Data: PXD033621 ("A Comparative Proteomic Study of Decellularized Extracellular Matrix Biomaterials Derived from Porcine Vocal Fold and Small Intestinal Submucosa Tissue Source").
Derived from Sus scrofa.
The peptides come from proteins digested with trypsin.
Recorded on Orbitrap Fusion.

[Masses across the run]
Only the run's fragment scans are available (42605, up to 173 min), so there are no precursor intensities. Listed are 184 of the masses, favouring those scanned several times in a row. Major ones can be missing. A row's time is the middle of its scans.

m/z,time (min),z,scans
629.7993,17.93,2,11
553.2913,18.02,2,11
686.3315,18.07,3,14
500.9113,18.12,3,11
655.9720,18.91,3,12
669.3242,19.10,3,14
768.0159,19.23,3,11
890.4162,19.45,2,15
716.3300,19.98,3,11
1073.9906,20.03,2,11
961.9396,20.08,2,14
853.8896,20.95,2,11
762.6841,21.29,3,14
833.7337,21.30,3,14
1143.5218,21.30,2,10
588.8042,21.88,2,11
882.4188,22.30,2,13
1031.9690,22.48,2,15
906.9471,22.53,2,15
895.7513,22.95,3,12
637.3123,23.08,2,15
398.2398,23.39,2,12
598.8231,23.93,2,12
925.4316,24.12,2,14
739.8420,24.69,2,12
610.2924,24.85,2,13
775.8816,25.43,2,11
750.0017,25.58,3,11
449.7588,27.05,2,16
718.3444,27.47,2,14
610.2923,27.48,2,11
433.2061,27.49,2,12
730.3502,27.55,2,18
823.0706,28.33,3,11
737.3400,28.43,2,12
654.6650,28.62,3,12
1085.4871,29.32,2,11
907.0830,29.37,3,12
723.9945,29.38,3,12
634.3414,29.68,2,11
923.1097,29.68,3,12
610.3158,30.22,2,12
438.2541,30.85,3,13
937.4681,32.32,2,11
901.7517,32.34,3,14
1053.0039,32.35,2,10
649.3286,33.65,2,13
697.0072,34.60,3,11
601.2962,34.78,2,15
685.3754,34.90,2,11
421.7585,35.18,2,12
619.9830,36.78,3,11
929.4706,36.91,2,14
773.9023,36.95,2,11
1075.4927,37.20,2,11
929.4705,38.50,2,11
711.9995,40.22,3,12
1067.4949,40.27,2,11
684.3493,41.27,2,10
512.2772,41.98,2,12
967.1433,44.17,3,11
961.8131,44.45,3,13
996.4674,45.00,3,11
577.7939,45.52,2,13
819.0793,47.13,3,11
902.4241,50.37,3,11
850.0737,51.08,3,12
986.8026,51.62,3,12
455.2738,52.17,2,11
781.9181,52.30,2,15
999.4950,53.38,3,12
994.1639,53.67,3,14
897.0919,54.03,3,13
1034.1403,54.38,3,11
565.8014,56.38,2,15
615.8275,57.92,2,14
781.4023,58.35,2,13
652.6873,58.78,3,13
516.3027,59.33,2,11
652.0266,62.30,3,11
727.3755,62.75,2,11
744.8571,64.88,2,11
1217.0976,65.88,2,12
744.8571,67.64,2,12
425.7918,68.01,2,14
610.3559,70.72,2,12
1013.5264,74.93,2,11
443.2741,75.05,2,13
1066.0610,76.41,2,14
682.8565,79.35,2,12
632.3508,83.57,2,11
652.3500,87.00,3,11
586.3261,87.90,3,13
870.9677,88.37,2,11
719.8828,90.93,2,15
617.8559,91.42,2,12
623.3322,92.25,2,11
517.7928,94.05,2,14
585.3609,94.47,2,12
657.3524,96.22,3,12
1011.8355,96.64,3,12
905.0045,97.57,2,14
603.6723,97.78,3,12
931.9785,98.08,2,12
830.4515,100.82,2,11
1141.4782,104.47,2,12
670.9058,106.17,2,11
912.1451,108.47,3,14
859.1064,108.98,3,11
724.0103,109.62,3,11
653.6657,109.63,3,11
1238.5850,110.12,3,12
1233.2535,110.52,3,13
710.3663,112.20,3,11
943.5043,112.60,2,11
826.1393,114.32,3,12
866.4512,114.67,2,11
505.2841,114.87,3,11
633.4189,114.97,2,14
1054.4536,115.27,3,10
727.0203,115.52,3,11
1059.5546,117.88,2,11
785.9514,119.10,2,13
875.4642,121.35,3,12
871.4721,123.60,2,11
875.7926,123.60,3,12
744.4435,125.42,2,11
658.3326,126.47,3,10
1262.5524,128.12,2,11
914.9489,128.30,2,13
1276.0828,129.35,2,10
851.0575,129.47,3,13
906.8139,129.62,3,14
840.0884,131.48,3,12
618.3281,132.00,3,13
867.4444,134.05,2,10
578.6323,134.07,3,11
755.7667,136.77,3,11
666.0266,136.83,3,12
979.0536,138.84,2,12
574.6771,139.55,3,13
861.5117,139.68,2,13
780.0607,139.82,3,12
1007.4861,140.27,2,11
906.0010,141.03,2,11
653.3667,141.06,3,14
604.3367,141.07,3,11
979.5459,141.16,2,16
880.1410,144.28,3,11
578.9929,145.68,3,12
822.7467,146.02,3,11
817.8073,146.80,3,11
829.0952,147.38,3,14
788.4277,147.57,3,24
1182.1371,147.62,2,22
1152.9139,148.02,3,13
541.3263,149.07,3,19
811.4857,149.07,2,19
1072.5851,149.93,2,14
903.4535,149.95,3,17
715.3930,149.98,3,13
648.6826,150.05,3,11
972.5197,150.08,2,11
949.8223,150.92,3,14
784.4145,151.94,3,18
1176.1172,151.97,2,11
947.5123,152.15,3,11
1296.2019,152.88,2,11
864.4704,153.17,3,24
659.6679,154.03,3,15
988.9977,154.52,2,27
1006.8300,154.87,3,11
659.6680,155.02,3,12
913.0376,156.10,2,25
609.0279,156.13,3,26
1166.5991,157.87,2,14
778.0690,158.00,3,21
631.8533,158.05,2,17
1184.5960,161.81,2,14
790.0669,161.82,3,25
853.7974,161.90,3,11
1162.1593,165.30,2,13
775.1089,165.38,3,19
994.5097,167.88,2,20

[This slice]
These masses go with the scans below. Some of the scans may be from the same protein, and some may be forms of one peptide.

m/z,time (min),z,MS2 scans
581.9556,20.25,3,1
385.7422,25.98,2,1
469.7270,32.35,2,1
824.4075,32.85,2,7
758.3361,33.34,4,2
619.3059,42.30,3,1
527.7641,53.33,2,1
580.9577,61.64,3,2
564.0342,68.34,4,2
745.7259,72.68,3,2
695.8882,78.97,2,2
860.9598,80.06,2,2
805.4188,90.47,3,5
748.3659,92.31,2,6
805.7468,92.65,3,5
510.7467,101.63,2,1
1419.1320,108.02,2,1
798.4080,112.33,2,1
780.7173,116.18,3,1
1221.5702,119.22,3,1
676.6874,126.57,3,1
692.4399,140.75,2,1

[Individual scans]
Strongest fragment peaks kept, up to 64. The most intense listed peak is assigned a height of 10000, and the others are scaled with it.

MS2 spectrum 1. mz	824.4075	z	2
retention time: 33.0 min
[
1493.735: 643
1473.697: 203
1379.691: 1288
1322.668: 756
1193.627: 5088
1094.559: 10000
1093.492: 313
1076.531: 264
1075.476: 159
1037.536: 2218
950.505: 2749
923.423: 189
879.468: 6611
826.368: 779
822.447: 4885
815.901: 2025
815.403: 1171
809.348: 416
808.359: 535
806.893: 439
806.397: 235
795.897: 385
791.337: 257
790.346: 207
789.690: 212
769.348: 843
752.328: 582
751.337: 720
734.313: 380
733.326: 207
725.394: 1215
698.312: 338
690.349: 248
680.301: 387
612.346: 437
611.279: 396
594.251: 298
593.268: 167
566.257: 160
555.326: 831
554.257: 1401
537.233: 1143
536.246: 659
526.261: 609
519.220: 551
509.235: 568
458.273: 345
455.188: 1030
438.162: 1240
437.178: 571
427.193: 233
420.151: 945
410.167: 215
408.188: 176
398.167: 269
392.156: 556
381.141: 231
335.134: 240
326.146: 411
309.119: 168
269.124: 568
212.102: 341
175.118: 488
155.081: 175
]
Peptide call: none found

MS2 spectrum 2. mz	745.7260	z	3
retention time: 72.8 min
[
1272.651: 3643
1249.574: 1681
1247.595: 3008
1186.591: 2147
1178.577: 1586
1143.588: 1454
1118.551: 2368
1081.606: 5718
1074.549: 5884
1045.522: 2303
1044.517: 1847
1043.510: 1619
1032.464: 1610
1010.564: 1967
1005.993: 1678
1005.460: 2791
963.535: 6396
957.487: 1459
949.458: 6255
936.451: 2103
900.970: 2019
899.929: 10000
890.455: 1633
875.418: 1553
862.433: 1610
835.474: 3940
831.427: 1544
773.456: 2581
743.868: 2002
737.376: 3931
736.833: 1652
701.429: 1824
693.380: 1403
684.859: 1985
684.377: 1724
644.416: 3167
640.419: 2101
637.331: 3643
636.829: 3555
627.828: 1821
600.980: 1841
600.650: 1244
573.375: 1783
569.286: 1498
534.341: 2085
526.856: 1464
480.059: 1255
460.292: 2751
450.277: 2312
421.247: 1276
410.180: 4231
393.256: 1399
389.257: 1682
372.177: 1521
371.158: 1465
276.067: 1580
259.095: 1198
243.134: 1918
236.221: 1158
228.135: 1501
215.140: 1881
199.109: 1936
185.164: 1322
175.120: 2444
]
Peptide call: AVLHLTAEQPTGDEEALATIR (prob. 99%)
Source protein: Ataxin-10 (ATXN10, A0A8D0YS34)
Peak labels:
b9	963.535
y10	1074.549
b8	835.474
y12^2+ iso1	637.331
y12	1272.651
y12^2+	636.829
y6	644.416
y4	460.292
y7	773.456
y1	175.120
b5	534.341
y12-18^2+	627.828
y5	573.375
y3	389.257
int PTGD	371.158

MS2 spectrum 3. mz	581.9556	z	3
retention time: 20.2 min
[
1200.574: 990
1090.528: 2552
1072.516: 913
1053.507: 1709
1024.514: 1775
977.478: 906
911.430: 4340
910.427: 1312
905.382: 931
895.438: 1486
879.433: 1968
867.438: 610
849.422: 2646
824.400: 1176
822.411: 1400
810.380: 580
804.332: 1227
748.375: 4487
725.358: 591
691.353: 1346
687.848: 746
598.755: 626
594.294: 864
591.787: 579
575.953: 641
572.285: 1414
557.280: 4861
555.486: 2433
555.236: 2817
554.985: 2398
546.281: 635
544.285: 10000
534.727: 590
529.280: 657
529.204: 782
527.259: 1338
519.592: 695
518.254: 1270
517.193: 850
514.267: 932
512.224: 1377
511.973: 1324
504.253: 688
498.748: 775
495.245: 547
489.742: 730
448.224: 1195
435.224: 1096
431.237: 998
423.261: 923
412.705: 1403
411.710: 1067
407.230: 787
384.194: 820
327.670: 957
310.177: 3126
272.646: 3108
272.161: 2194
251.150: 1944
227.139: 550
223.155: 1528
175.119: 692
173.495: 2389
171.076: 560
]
Peptide call: not identified

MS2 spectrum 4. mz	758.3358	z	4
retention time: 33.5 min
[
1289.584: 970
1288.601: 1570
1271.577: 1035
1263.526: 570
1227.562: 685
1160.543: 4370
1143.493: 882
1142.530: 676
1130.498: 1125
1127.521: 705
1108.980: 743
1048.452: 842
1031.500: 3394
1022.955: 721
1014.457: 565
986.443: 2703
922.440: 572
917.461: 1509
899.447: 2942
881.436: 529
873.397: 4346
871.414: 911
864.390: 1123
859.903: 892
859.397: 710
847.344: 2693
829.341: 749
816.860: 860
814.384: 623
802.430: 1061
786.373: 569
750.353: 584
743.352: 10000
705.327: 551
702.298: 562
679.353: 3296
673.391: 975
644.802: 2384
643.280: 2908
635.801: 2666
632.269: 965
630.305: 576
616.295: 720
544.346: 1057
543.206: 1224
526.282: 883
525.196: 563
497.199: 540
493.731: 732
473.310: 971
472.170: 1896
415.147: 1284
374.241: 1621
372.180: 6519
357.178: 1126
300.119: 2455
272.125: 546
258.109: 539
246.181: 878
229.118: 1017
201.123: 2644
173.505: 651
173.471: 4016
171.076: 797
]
Peptide call: no peptide assigned

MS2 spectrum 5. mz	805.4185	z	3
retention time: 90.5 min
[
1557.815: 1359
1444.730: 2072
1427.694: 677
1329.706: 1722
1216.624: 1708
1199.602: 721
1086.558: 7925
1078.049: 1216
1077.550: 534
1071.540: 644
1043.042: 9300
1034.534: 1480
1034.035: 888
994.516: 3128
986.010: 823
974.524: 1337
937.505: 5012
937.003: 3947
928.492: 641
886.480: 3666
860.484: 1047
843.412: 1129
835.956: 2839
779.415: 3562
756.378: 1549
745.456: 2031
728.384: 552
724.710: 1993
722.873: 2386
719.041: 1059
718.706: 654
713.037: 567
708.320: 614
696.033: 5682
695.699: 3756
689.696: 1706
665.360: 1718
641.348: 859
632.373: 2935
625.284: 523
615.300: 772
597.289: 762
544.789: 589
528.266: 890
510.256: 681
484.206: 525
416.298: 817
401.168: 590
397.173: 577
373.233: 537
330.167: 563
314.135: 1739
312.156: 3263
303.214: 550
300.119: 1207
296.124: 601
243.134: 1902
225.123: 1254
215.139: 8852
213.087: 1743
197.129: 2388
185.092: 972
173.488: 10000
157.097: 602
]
Peptide call: EISPDTTLLDLQNNDISELRK (prob. 99%)
Source protein: Biglycan (A0A480XDR9)
Peak labels:
y18^2+	1043.042
a2	215.139
y19^2+	1086.558
y18^3+ iso1	696.033
y16^2+ iso1	937.505
y16^2+	937.003
y18^3+	695.699
y15^2+	886.480
y13^2+	779.415
b3-18	312.156
y17^2+	994.516
y5	632.373
y14^2+	835.956
y12^2+	722.873
y12	1444.730
y6	745.456
y19^3+	724.710
b2	243.134
int PD	213.087
int PDT	314.135
y11	1329.706
y11^2+	665.360
y10	1216.624
y18-17^2+	1034.534
y13	1557.815
y8	974.524
b2-18	225.123
y19-17^2+	1078.049
int SPD	300.119
y7	860.484
int SP	185.092
int PDTTL	528.266
y18-18^2+	1034.035
int PDTTLL	641.348
y17-17^2+	986.010
y3	416.298
y10-17	1199.602
y9-17	1071.540
y16-17^2+	928.492
int SP-28	157.097
int PDT-18	296.124
int SPDT	401.168
y9^2+	544.789
b3	330.167
y2	303.214
y6^2+	373.233
y19-18^2+	1077.550
b6-18	625.284

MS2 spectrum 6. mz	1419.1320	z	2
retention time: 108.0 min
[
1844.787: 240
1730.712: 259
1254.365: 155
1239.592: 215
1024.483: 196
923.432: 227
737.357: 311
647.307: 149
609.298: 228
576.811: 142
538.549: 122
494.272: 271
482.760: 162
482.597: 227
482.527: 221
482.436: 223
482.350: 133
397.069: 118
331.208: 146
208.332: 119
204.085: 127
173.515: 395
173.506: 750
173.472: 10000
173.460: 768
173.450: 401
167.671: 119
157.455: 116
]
Peptide call: LSESVYTDVLDQSC[Carboxymethyl]SQTWQDYGVR (prob. 90%)
Source protein: DUF3456 domain-containing protein (A0A4X1VBV2)
Peak labels:
y6	737.357
y4	494.272
y14	1730.712
y5	609.298
y7	923.432
y8	1024.483
y3	331.208

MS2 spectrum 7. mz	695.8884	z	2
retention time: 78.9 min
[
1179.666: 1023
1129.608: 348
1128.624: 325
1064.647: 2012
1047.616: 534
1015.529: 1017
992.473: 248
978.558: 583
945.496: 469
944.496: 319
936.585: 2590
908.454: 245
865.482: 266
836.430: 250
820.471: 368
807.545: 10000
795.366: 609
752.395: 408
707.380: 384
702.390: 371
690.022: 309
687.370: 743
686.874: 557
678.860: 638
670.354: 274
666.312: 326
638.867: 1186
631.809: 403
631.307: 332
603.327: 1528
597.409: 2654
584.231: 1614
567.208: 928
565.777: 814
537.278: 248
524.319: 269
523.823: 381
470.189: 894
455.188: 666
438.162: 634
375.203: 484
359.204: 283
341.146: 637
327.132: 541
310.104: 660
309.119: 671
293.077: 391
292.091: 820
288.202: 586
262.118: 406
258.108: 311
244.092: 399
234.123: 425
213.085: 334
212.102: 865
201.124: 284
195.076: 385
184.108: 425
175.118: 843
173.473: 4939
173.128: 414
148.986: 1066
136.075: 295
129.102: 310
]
Peptide call: NPDQEPIPLVLR (prob. 99%)
Source protein: Rho GTPase activating protein 1 (ARHGAP1, A0A287AZG0)
Peak labels:
y7	807.545
y5	597.409
y8	936.585
y9	1064.647
b5	584.231
y11^2+	638.867
y10	1179.666
b5-17	567.208
int PDQE	470.189
b2	212.102
y1	175.118
p-17^2+	687.370
b3-18	309.119
b4	455.188
b3-17	310.104
int PDQ	341.146
b4-17	438.162
y2	288.202
p-18^2+	686.874
b3	327.132
y9-17	1047.616
a2	184.108
int DQ	244.092
b2-17	195.076
y9-18^2+	523.823
int PD	213.085
int QE	258.108
y9-17^2+	524.319
Probable co-eluting peptide: NFLANQVPFPSR (2+), giving b2 262.118, y3 359.204, b3 375.203, y5 603.327, y6 702.390, y8 944.496, y9 1015.529

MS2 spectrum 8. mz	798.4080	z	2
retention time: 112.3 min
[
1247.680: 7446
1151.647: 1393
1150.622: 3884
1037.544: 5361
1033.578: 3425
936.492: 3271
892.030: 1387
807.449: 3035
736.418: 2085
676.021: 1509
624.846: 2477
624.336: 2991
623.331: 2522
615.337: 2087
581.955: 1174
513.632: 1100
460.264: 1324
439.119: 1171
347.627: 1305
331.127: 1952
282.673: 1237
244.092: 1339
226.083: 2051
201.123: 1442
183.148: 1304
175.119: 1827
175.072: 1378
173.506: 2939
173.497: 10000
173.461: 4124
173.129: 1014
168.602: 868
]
Peptide call: SSSSPLTEALYWVR (prob. 99%)
Source protein: Lipase maturation factor (LMF2, A0A8D0P5L5)
Peak labels:
y10	1247.680
y8	1037.544
y9	1150.622
y7	936.492
y6	807.449
y10^2+	624.336
y4	623.331
y10-18^2+	615.337
y5	736.418
b4-18	331.127
y1	175.119
b2	175.072
b3-18	244.092
y3	460.264

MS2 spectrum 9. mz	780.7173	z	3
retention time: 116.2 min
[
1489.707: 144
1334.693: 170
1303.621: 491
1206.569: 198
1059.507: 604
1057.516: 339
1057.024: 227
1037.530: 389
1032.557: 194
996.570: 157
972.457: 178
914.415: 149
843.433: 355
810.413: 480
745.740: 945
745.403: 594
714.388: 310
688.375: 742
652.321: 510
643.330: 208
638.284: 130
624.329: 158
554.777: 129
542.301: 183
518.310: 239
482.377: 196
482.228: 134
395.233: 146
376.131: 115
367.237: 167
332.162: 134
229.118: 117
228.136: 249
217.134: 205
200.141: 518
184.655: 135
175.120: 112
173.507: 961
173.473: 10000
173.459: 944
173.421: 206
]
Peptide call: NLPGLVQEGEPFSEEATFFTK (prob. 75%)
Peak labels:
y9	1059.507
a2	200.141
y11^2+	652.321
y11	1303.621
b10	1037.530
y7	843.433
y19^2+ iso1	1057.516
y6	714.388
b2	228.136
y19^2+	1057.024
y10	1206.569
y4	542.301
y8	972.457
int PGLV	367.237
y16-18^2+	914.415
y3	395.233
y13	1489.707
int PFS	332.162

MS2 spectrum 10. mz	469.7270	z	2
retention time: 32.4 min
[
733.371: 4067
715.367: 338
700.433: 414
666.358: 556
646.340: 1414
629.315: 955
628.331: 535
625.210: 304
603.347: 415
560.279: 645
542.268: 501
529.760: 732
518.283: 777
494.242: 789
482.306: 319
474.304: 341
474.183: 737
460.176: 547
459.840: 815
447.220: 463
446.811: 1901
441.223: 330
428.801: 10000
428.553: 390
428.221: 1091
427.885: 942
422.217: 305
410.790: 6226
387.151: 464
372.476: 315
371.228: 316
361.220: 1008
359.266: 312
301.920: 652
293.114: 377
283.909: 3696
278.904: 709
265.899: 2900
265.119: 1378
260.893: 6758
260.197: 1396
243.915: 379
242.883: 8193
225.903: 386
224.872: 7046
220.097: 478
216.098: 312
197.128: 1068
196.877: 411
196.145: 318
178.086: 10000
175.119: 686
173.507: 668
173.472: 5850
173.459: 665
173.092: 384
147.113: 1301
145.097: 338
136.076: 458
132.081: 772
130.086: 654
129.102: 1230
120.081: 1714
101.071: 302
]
Peptide call: EYQEEIK (prob. 90%)
Source protein: Kinesin-like protein KIF17 (A0A8D1F4J9)
Peak labels:
y5	646.340
y2	260.197
a2	265.119
y1	147.113
y1-18	129.102
y5-17	629.315
y4	518.283
y1-17	130.086
y5-18	628.331
Imm-Y	136.076
b2	293.114
y3-18	371.228
Imm-Q	101.071

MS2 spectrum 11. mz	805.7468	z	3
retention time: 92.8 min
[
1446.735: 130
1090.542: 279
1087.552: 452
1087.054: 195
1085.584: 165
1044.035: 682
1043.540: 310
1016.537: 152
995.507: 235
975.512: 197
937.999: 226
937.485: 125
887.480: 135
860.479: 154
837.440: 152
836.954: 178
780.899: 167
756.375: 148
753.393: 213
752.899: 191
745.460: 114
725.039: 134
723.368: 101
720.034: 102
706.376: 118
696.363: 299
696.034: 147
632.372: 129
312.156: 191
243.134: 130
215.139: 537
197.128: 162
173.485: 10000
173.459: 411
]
Compared with scan 5, the neutral mass is about 0.98 Da heavier. The peaks in common include scan 5's b2, y5, y6 and y7. Shifted by that mass, divided by the ion's charge: that scan's y8 to 975.512, y12^2+ to 723.368, y18^2+ to 1043.540, y19^2+ to 1087.054, y19^3+ to 725.039.
Peptide call: EISPDTTLLDLQNN[Deamidated]DISELRK (prob. 85%)
Source protein: Biglycan (A0A480XDR9)
Peak labels:
y18^2+ iso1	1044.035
a2	215.139
y19^2+ iso1	1087.552
y18^2+	1043.540
y8	975.512
y19^2+	1087.054
b3-18	312.156
y7	860.479
y19^3+	725.039
b2	243.134
y5	632.372
y6	745.460
y12^2+	723.368

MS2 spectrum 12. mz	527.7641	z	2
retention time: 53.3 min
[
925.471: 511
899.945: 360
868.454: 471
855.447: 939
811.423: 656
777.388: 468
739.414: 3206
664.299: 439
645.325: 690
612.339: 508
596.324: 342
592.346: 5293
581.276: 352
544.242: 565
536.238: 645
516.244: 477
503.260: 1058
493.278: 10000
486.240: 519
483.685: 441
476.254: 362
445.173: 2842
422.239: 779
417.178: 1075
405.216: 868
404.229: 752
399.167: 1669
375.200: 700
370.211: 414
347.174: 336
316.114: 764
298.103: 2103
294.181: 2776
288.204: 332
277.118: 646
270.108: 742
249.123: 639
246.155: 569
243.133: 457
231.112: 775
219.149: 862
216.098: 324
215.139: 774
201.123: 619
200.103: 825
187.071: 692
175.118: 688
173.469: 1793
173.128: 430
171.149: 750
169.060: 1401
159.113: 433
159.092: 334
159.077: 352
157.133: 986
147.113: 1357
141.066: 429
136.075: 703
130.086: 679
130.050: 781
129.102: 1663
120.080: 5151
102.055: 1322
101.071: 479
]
Peptide call: EGEFVAQFK (prob. 99%)
Source protein: Proliferation-associated protein 2G4 (PA2G4, A0A8D0PKU8)
Peak labels:
y4	493.278
y5	592.346
Imm-F	120.080
y6	739.414
b4-18	445.173
y2	294.181
b3-18	298.103
y1-18	129.102
b2-18	169.060
y1	147.113
a1	102.055
y3-17	405.216
int AQ	200.103
y3	422.239
b3	316.114
y3-18	404.229
b2	187.071
y1-17	130.086
int EF	277.118
int EF-28	249.123
b5-18	544.242
y8	925.471
Imm-Q	101.071
y7	868.454
y6^2+	370.211
y4-17	476.254
a2	159.077

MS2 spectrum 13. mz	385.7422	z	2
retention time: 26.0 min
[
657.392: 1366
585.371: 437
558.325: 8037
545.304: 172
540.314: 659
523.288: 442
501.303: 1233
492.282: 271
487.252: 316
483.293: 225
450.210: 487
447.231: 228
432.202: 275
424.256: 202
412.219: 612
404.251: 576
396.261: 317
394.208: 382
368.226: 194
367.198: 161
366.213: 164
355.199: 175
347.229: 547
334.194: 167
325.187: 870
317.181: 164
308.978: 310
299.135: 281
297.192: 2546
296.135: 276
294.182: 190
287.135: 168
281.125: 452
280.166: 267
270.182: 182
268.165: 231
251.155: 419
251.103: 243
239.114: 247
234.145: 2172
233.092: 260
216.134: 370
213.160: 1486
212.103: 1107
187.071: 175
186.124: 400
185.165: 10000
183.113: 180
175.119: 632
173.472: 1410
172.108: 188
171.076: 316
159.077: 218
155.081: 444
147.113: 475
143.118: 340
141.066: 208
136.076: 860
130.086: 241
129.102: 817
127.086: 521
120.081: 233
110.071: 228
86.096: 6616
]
Peptide call: LVGPGLSK (prob. 99%)
Source protein: DUF3456 domain-containing protein (A0A4X1VBV2)
Peak labels:
a2	185.165
y6	558.325
Imm-L/I	86.096
y2	234.145
b2	213.160
y7	657.392
y5	501.303
int GPG	212.103
int GPGL	325.187
y1-18	129.102
y6-18	540.314
y4	404.251
y3	347.229
int GP-28	127.086
y1	147.113
int GP	155.081
y5^2+	251.155
y2-18	216.134
a5	396.261
y1-17	130.086
int PGL	268.165
y5-18	483.293
b5	424.256
b3	270.182
int PGLS	355.199

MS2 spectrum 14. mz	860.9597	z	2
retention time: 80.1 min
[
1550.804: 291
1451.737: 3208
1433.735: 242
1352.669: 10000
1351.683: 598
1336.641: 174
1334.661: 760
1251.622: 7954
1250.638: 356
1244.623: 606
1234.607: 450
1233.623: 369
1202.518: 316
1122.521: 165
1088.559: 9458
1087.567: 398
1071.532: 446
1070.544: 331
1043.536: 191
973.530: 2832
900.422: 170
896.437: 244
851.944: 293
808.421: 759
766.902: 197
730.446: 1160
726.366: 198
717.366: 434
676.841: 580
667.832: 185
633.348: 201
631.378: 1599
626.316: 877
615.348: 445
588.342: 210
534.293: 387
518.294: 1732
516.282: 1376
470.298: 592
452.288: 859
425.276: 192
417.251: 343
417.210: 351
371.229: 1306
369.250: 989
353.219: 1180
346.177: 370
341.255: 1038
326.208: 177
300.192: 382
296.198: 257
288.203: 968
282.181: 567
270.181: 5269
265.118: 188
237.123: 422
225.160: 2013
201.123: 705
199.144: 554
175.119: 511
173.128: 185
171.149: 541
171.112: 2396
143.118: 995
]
Peptide call: no reliable match

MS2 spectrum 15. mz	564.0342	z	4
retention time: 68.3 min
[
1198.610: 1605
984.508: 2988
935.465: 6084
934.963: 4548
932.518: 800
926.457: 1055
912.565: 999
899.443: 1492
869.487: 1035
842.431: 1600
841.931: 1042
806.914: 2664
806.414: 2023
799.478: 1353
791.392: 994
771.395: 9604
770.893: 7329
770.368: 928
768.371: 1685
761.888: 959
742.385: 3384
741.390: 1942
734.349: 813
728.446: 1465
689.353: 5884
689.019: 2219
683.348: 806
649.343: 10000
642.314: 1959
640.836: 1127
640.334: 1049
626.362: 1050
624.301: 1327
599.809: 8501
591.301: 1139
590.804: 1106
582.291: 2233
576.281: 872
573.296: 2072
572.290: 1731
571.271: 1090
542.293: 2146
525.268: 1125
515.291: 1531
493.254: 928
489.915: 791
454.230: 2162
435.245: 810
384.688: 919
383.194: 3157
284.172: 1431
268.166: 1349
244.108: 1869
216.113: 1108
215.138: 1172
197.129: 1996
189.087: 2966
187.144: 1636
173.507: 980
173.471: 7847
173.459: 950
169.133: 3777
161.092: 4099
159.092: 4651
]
Peptide call: TSPVADAAGWVDVDKDTLQHK (prob. 99%)
Source protein: Sulfide:quinone oxidoreductase, mitochondrial (SQOR, F1SN58)
Peak labels:
y11^2+	649.343
y13^2+ iso1	771.395
y10^2+	599.809
y13^2+	770.893
y17^2+ iso1	935.465
Imm-W	159.092
y17^2+	934.963
a2	161.092
int PV-28	169.133
y12^2+	742.385
int PVAD	383.194
y8	984.508
b2	189.087
y14^2+ iso1	806.914
y19^3+	689.019
int PVADA	454.230
y9^2+	542.293
y14^2+	806.414
int PV	197.129
b7	642.314
y6	741.390
int GW	244.108
int TL-28	187.144
y10	1198.610
y15^2+ iso1	842.431
y16^2+	899.443
y2	284.172
int PVA	268.166
b7-18	624.301
int TL	215.138
y10-17^2+	591.301
y11-17^2+	640.836
int PVADAA	525.268
int GW-28	216.113
y10-18^2+	590.804
b6	571.271
y17-17^2+	926.457
y5	626.362
y11-18^2+	640.334
y15^2+	841.931
y7	869.487
y13-18^2+	761.888
b9	770.368
y7^2+	435.245

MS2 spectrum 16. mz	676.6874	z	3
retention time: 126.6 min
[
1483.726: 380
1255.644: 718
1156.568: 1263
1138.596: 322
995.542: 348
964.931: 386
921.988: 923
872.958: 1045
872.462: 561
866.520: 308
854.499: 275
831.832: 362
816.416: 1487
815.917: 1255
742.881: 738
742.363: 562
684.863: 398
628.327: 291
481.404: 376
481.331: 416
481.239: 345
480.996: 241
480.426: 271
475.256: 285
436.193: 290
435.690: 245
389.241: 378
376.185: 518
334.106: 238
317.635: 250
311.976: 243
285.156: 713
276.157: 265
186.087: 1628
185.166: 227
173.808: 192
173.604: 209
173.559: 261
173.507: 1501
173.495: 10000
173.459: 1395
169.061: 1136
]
Peptide call: GQVLFDLVC[Carboxymethyl]EHLNLLEK (prob. 99%)
Source protein: Protein 4.1 (A0A4X1TDQ9)
Peak labels:
b2	186.087
y13^2+ iso1	816.416
y9	1156.568
y13^2+	815.917
b2-17	169.061
y14^2+ iso1	872.958
y15^2+	921.988
y10	1255.644
b3	285.156
y12^2+	742.363
y14^2+	872.462
int LFD	376.185
y11^2+	684.863
y12	1483.726
y3	389.241
y8	995.542
y7	866.520
y10^2+	628.327
int VLFD	475.256
y2	276.157

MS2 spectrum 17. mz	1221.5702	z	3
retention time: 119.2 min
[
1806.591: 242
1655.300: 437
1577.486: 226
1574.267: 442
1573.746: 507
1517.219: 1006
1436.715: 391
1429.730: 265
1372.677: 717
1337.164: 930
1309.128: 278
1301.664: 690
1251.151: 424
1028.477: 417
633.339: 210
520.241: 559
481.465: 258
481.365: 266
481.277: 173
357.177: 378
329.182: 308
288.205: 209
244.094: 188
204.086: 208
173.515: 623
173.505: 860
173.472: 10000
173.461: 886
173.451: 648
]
Peptide call: no reliable match

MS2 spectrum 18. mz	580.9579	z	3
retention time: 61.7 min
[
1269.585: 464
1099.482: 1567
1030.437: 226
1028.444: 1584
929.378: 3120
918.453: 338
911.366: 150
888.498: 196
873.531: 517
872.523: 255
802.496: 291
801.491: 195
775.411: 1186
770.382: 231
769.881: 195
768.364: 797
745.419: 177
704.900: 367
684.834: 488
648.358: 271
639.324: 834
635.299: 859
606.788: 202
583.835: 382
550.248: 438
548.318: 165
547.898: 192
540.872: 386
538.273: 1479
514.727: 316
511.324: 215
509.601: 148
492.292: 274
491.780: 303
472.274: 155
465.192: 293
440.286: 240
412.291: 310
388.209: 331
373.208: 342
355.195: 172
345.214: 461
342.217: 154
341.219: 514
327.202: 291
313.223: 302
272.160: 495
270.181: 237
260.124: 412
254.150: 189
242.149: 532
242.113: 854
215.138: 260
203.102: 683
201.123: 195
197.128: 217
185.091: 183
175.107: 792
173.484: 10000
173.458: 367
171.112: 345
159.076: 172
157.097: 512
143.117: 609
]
Peptide call: TTGLVGLAVC[Carboxymethyl]ETPHER (prob. 99%)
Source protein: NADH dehydrogenase [ubiquinone] 1 alpha subcomplex subunit 5 (A0A8D0XSP9)
Peak labels:
y7	929.378
y8	1028.444
y9	1099.482
y4	538.273
y11^2+	635.299
b3-18	242.113
y5	639.324
y6	768.364
a2	175.107
b2	203.102
int GL-28	143.117
int GLA	242.149
int VGLA	341.219
int VG	157.097
int TGL	272.160
y12^2+	684.834
y11	1269.585
a4	345.214
y9^2+	550.248
b3	260.124
int GL	171.112
b4	373.208
y8^2+	514.727
y7^2+	465.192
int GLVG	327.202
int GLV	270.181
y14^2+ iso1	770.382
y10^2+	606.788
y14^2+	769.881
int TGL-18	254.150
b2-18	185.091
b4-18	355.195
int TG	159.076
b5	472.274
y7-18	911.366

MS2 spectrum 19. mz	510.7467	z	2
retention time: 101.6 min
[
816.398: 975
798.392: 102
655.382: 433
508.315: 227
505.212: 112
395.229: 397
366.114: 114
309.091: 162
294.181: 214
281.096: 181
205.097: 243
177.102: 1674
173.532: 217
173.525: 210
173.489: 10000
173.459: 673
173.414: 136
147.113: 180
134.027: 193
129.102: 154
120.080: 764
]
Peptide call: GFC[Carboxymethyl]FITFK (prob. 99%)
Source protein: Heterogeneous nuclear ribonucleoprotein D0 (HNRNPD, A0A8D1DH00)
Peak labels:
a2	177.102
y6	816.398
Imm-F	120.080
y5	655.382
y3	395.229
b2	205.097
y4	508.315
y2	294.181
y1	147.113
y1-18	129.102
b3	366.114
y6-18	798.392

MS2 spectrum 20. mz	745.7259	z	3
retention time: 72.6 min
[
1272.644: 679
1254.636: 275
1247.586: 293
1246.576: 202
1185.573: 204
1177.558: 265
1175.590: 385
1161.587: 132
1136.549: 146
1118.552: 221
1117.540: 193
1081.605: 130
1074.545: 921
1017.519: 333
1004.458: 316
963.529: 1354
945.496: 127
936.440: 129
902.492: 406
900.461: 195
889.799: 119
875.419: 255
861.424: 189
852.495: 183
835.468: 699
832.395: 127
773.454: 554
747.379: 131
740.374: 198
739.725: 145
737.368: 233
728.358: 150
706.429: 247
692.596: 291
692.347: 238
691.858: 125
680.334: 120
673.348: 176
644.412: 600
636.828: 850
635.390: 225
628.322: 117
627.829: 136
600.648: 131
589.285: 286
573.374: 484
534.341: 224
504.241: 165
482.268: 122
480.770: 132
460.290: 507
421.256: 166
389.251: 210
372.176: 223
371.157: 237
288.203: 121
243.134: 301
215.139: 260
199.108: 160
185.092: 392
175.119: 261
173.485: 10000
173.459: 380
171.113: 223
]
Same precursor as scan 2 and at about the same time. Recurring here: scan 2's y3, y4, y5, y6, y7, y10, y12 and y12^2+.
Peptide call: AVLHLTAEQPTGDEEALATIR (prob. 99%)
Source protein: Ataxin-10 (ATXN10, A0A8D0YS34)
Peak labels:
b9	963.529
y10	1074.545
y12^2+	636.828
b8	835.468
y12	1272.644
y6	644.412
y7	773.454
y4	460.290
y5	573.374
y8	902.492
y11	1175.590
y9	1017.519
y12-18	1254.636
y1	175.119
b7	706.429
y13-17^2+	692.347
int PTGD	371.157
b6	635.390
b5	534.341
b2	171.113
y3	389.251
b4	421.256
p-18^3+	739.725
y12-18^2+	627.829
y13-18^2+	691.858
b9^2+	482.268
y2	288.203

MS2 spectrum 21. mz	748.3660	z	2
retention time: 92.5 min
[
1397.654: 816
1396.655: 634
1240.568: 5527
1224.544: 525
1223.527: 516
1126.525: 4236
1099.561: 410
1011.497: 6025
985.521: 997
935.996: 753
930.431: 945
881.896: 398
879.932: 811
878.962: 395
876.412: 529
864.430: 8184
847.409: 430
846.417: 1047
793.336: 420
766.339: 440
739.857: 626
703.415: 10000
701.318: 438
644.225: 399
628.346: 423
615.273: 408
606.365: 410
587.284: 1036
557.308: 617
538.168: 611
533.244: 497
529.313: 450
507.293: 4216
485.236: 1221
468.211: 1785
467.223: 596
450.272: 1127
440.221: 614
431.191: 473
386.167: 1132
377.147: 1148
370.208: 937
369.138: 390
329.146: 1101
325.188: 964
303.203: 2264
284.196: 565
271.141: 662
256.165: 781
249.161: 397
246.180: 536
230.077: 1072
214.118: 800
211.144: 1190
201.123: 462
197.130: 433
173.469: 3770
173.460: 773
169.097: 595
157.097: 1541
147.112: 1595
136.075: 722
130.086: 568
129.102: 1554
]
Peptide call: VGVNDFC[Carboxymethyl]PVGFGVK (prob. 99%)
Source protein: Biglycan (A0A480XDR9)
Peak labels:
y7	703.415
y8	864.430
y9	1011.497
y11	1240.568
y10	1126.525
y5	507.293
y3	303.203
b5-17	468.211
y1	147.112
a2	129.102
b2	157.097
b5	485.236
int NDF	377.147
int GVND	386.167
y4	450.272
int VND	329.146
int ND	230.077
b4	370.208
y13 iso1	1397.654
int VN	214.118
b3	256.165
int GVN	271.141
y13	1396.655
p-17^2+	739.857
int PVGFGV	557.308
b5-18	467.223
y1-17	130.086
y2	246.180
int PV	197.130
y8-17	847.409
y6	606.365
b6-17	615.273

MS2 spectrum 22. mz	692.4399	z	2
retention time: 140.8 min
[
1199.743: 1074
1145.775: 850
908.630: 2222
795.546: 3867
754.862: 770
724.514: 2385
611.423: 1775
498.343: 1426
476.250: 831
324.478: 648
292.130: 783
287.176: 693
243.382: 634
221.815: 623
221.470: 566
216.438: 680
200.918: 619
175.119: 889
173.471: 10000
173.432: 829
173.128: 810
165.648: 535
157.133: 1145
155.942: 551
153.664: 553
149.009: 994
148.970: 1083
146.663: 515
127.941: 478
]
Peptide call: AISGFLAILPLIR (prob. 99%)
Source protein: Protein PML (PML, A0A8D1QXE1)
Peak labels:
y7	795.546
y6	724.514
y8	908.630
y5	611.423
y4	498.343
a2	157.133
y11	1199.743
y1	175.119
b5	476.250
int SGF	292.130

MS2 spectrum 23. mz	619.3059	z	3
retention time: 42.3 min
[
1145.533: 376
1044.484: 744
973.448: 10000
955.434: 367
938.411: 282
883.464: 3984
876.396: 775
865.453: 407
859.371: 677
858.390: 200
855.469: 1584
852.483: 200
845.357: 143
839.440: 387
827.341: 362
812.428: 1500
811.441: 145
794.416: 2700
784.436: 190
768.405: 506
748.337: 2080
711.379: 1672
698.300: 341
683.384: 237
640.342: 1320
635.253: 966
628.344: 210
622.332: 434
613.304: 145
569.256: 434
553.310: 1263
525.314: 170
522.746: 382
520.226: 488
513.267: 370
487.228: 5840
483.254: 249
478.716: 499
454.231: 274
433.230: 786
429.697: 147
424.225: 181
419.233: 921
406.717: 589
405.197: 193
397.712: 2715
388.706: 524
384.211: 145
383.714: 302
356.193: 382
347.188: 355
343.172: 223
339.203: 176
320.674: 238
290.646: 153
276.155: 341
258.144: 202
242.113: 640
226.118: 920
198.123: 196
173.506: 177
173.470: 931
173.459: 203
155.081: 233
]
Peptide call: DRAPLSATAPQLDDEEK (prob. 99%)
Source protein: DUF3456 domain-containing protein (A0A4X1VBV2)
Peak labels:
y8	973.448
y8^2+	487.228
b9	883.464
b8-18^2+	397.712
b8-18	794.416
y6	748.337
b7	711.379
a9	855.469
b8	812.428
b6	640.342
b5	553.310
y5	635.253
int PQ	226.118
b9-18^2+	433.230
y7	876.396
y9	1044.484
y7-17	859.371
b8^2+	406.717
y8-17^2+	478.716
y4	520.226
int PQLDD	569.256
b6-18	622.332
b9-18	865.453
b7^2+	356.193
y9^2+	522.746
y10	1145.533
y8-18	955.434
b7-18^2+	347.188
int PQLDDE	698.300
y2	276.155
int PQLD	454.231
b6^2+	320.674
a7	683.384
b3	343.172
y2-18	258.144
y7-18	858.390
int PQ-28	198.123
y3	405.197
a8	784.436
int PQL	339.203
a5	525.314
y7-18^2+	429.697
p-18^3+	613.304

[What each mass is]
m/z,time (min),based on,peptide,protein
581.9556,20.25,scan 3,unassigned,-
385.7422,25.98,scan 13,LVGPGLSK,DUF3456 domain-containing protein (A0A4X1VBV2)
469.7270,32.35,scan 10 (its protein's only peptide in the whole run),EYQEEIK,Kinesin-like protein KIF17 (A0A8D1F4J9) (rests on one peptide)
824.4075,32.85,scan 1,unassigned,-
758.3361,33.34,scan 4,unassigned,-
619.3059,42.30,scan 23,DRAPLSATAPQLDDEEK,DUF3456 domain-containing protein (A0A4X1VBV2)
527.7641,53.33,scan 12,EGEFVAQFK,PA2G4
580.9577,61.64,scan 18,TTGLVGLAVC[Carboxymethyl]ETPHER,NADH dehydrogenase [ubiquinone] 1 alpha subcomplex subunit 5 (A0A8D0XSP9)
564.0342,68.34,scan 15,TSPVADAAGWVDVDKDTLQHK,SQOR
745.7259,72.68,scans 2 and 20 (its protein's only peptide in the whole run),AVLHLTAEQPTGDEEALATIR,ATXN10 (rests on one peptide)
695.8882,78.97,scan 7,NPDQEPIPLVLR,ARHGAP1
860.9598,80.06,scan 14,unassigned,-
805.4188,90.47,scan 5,EISPDTTLLDLQNNDISELRK,Biglycan (A0A480XDR9)
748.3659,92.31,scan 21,VGVNDFC[Carboxymethyl]PVGFGVK,Biglycan (A0A480XDR9)
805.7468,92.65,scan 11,EISPDTTLLDLQNN[Deamidated]DISELRK,Biglycan (A0A480XDR9)
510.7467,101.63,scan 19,GFC[Carboxymethyl]FITFK,HNRNPD
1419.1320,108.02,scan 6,LSESVYTDVLDQSC[Carboxymethyl]SQTWQDYGVR,DUF3456 domain-containing protein (A0A4X1VBV2)
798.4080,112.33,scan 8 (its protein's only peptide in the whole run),SSSSPLTEALYWVR,LMF2 (rests on one peptide)
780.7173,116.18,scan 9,NLPGLVQEGEPFSEEATFFTK (uncertain),-
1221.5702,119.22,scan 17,unassigned,-
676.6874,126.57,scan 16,GQVLFDLVC[Carboxymethyl]EHLNLLEK,Protein 4.1 (A0A4X1TDQ9)
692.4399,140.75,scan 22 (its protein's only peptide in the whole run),AISGFLAILPLIR,PML (rests on one peptide)

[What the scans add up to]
- Scans 5, 11 and 21: 2 peptides of Biglycan (A0A480XDR9). These scans cover residues 155-175 and 383-396 of its 436 residues.
- Scans 6, 13 and 23: 3 peptides of DUF3456 domain-containing protein (A0A4X1VBV2). These scans cover residues 31-47, 90-113 and 121-128 of its 232 residues.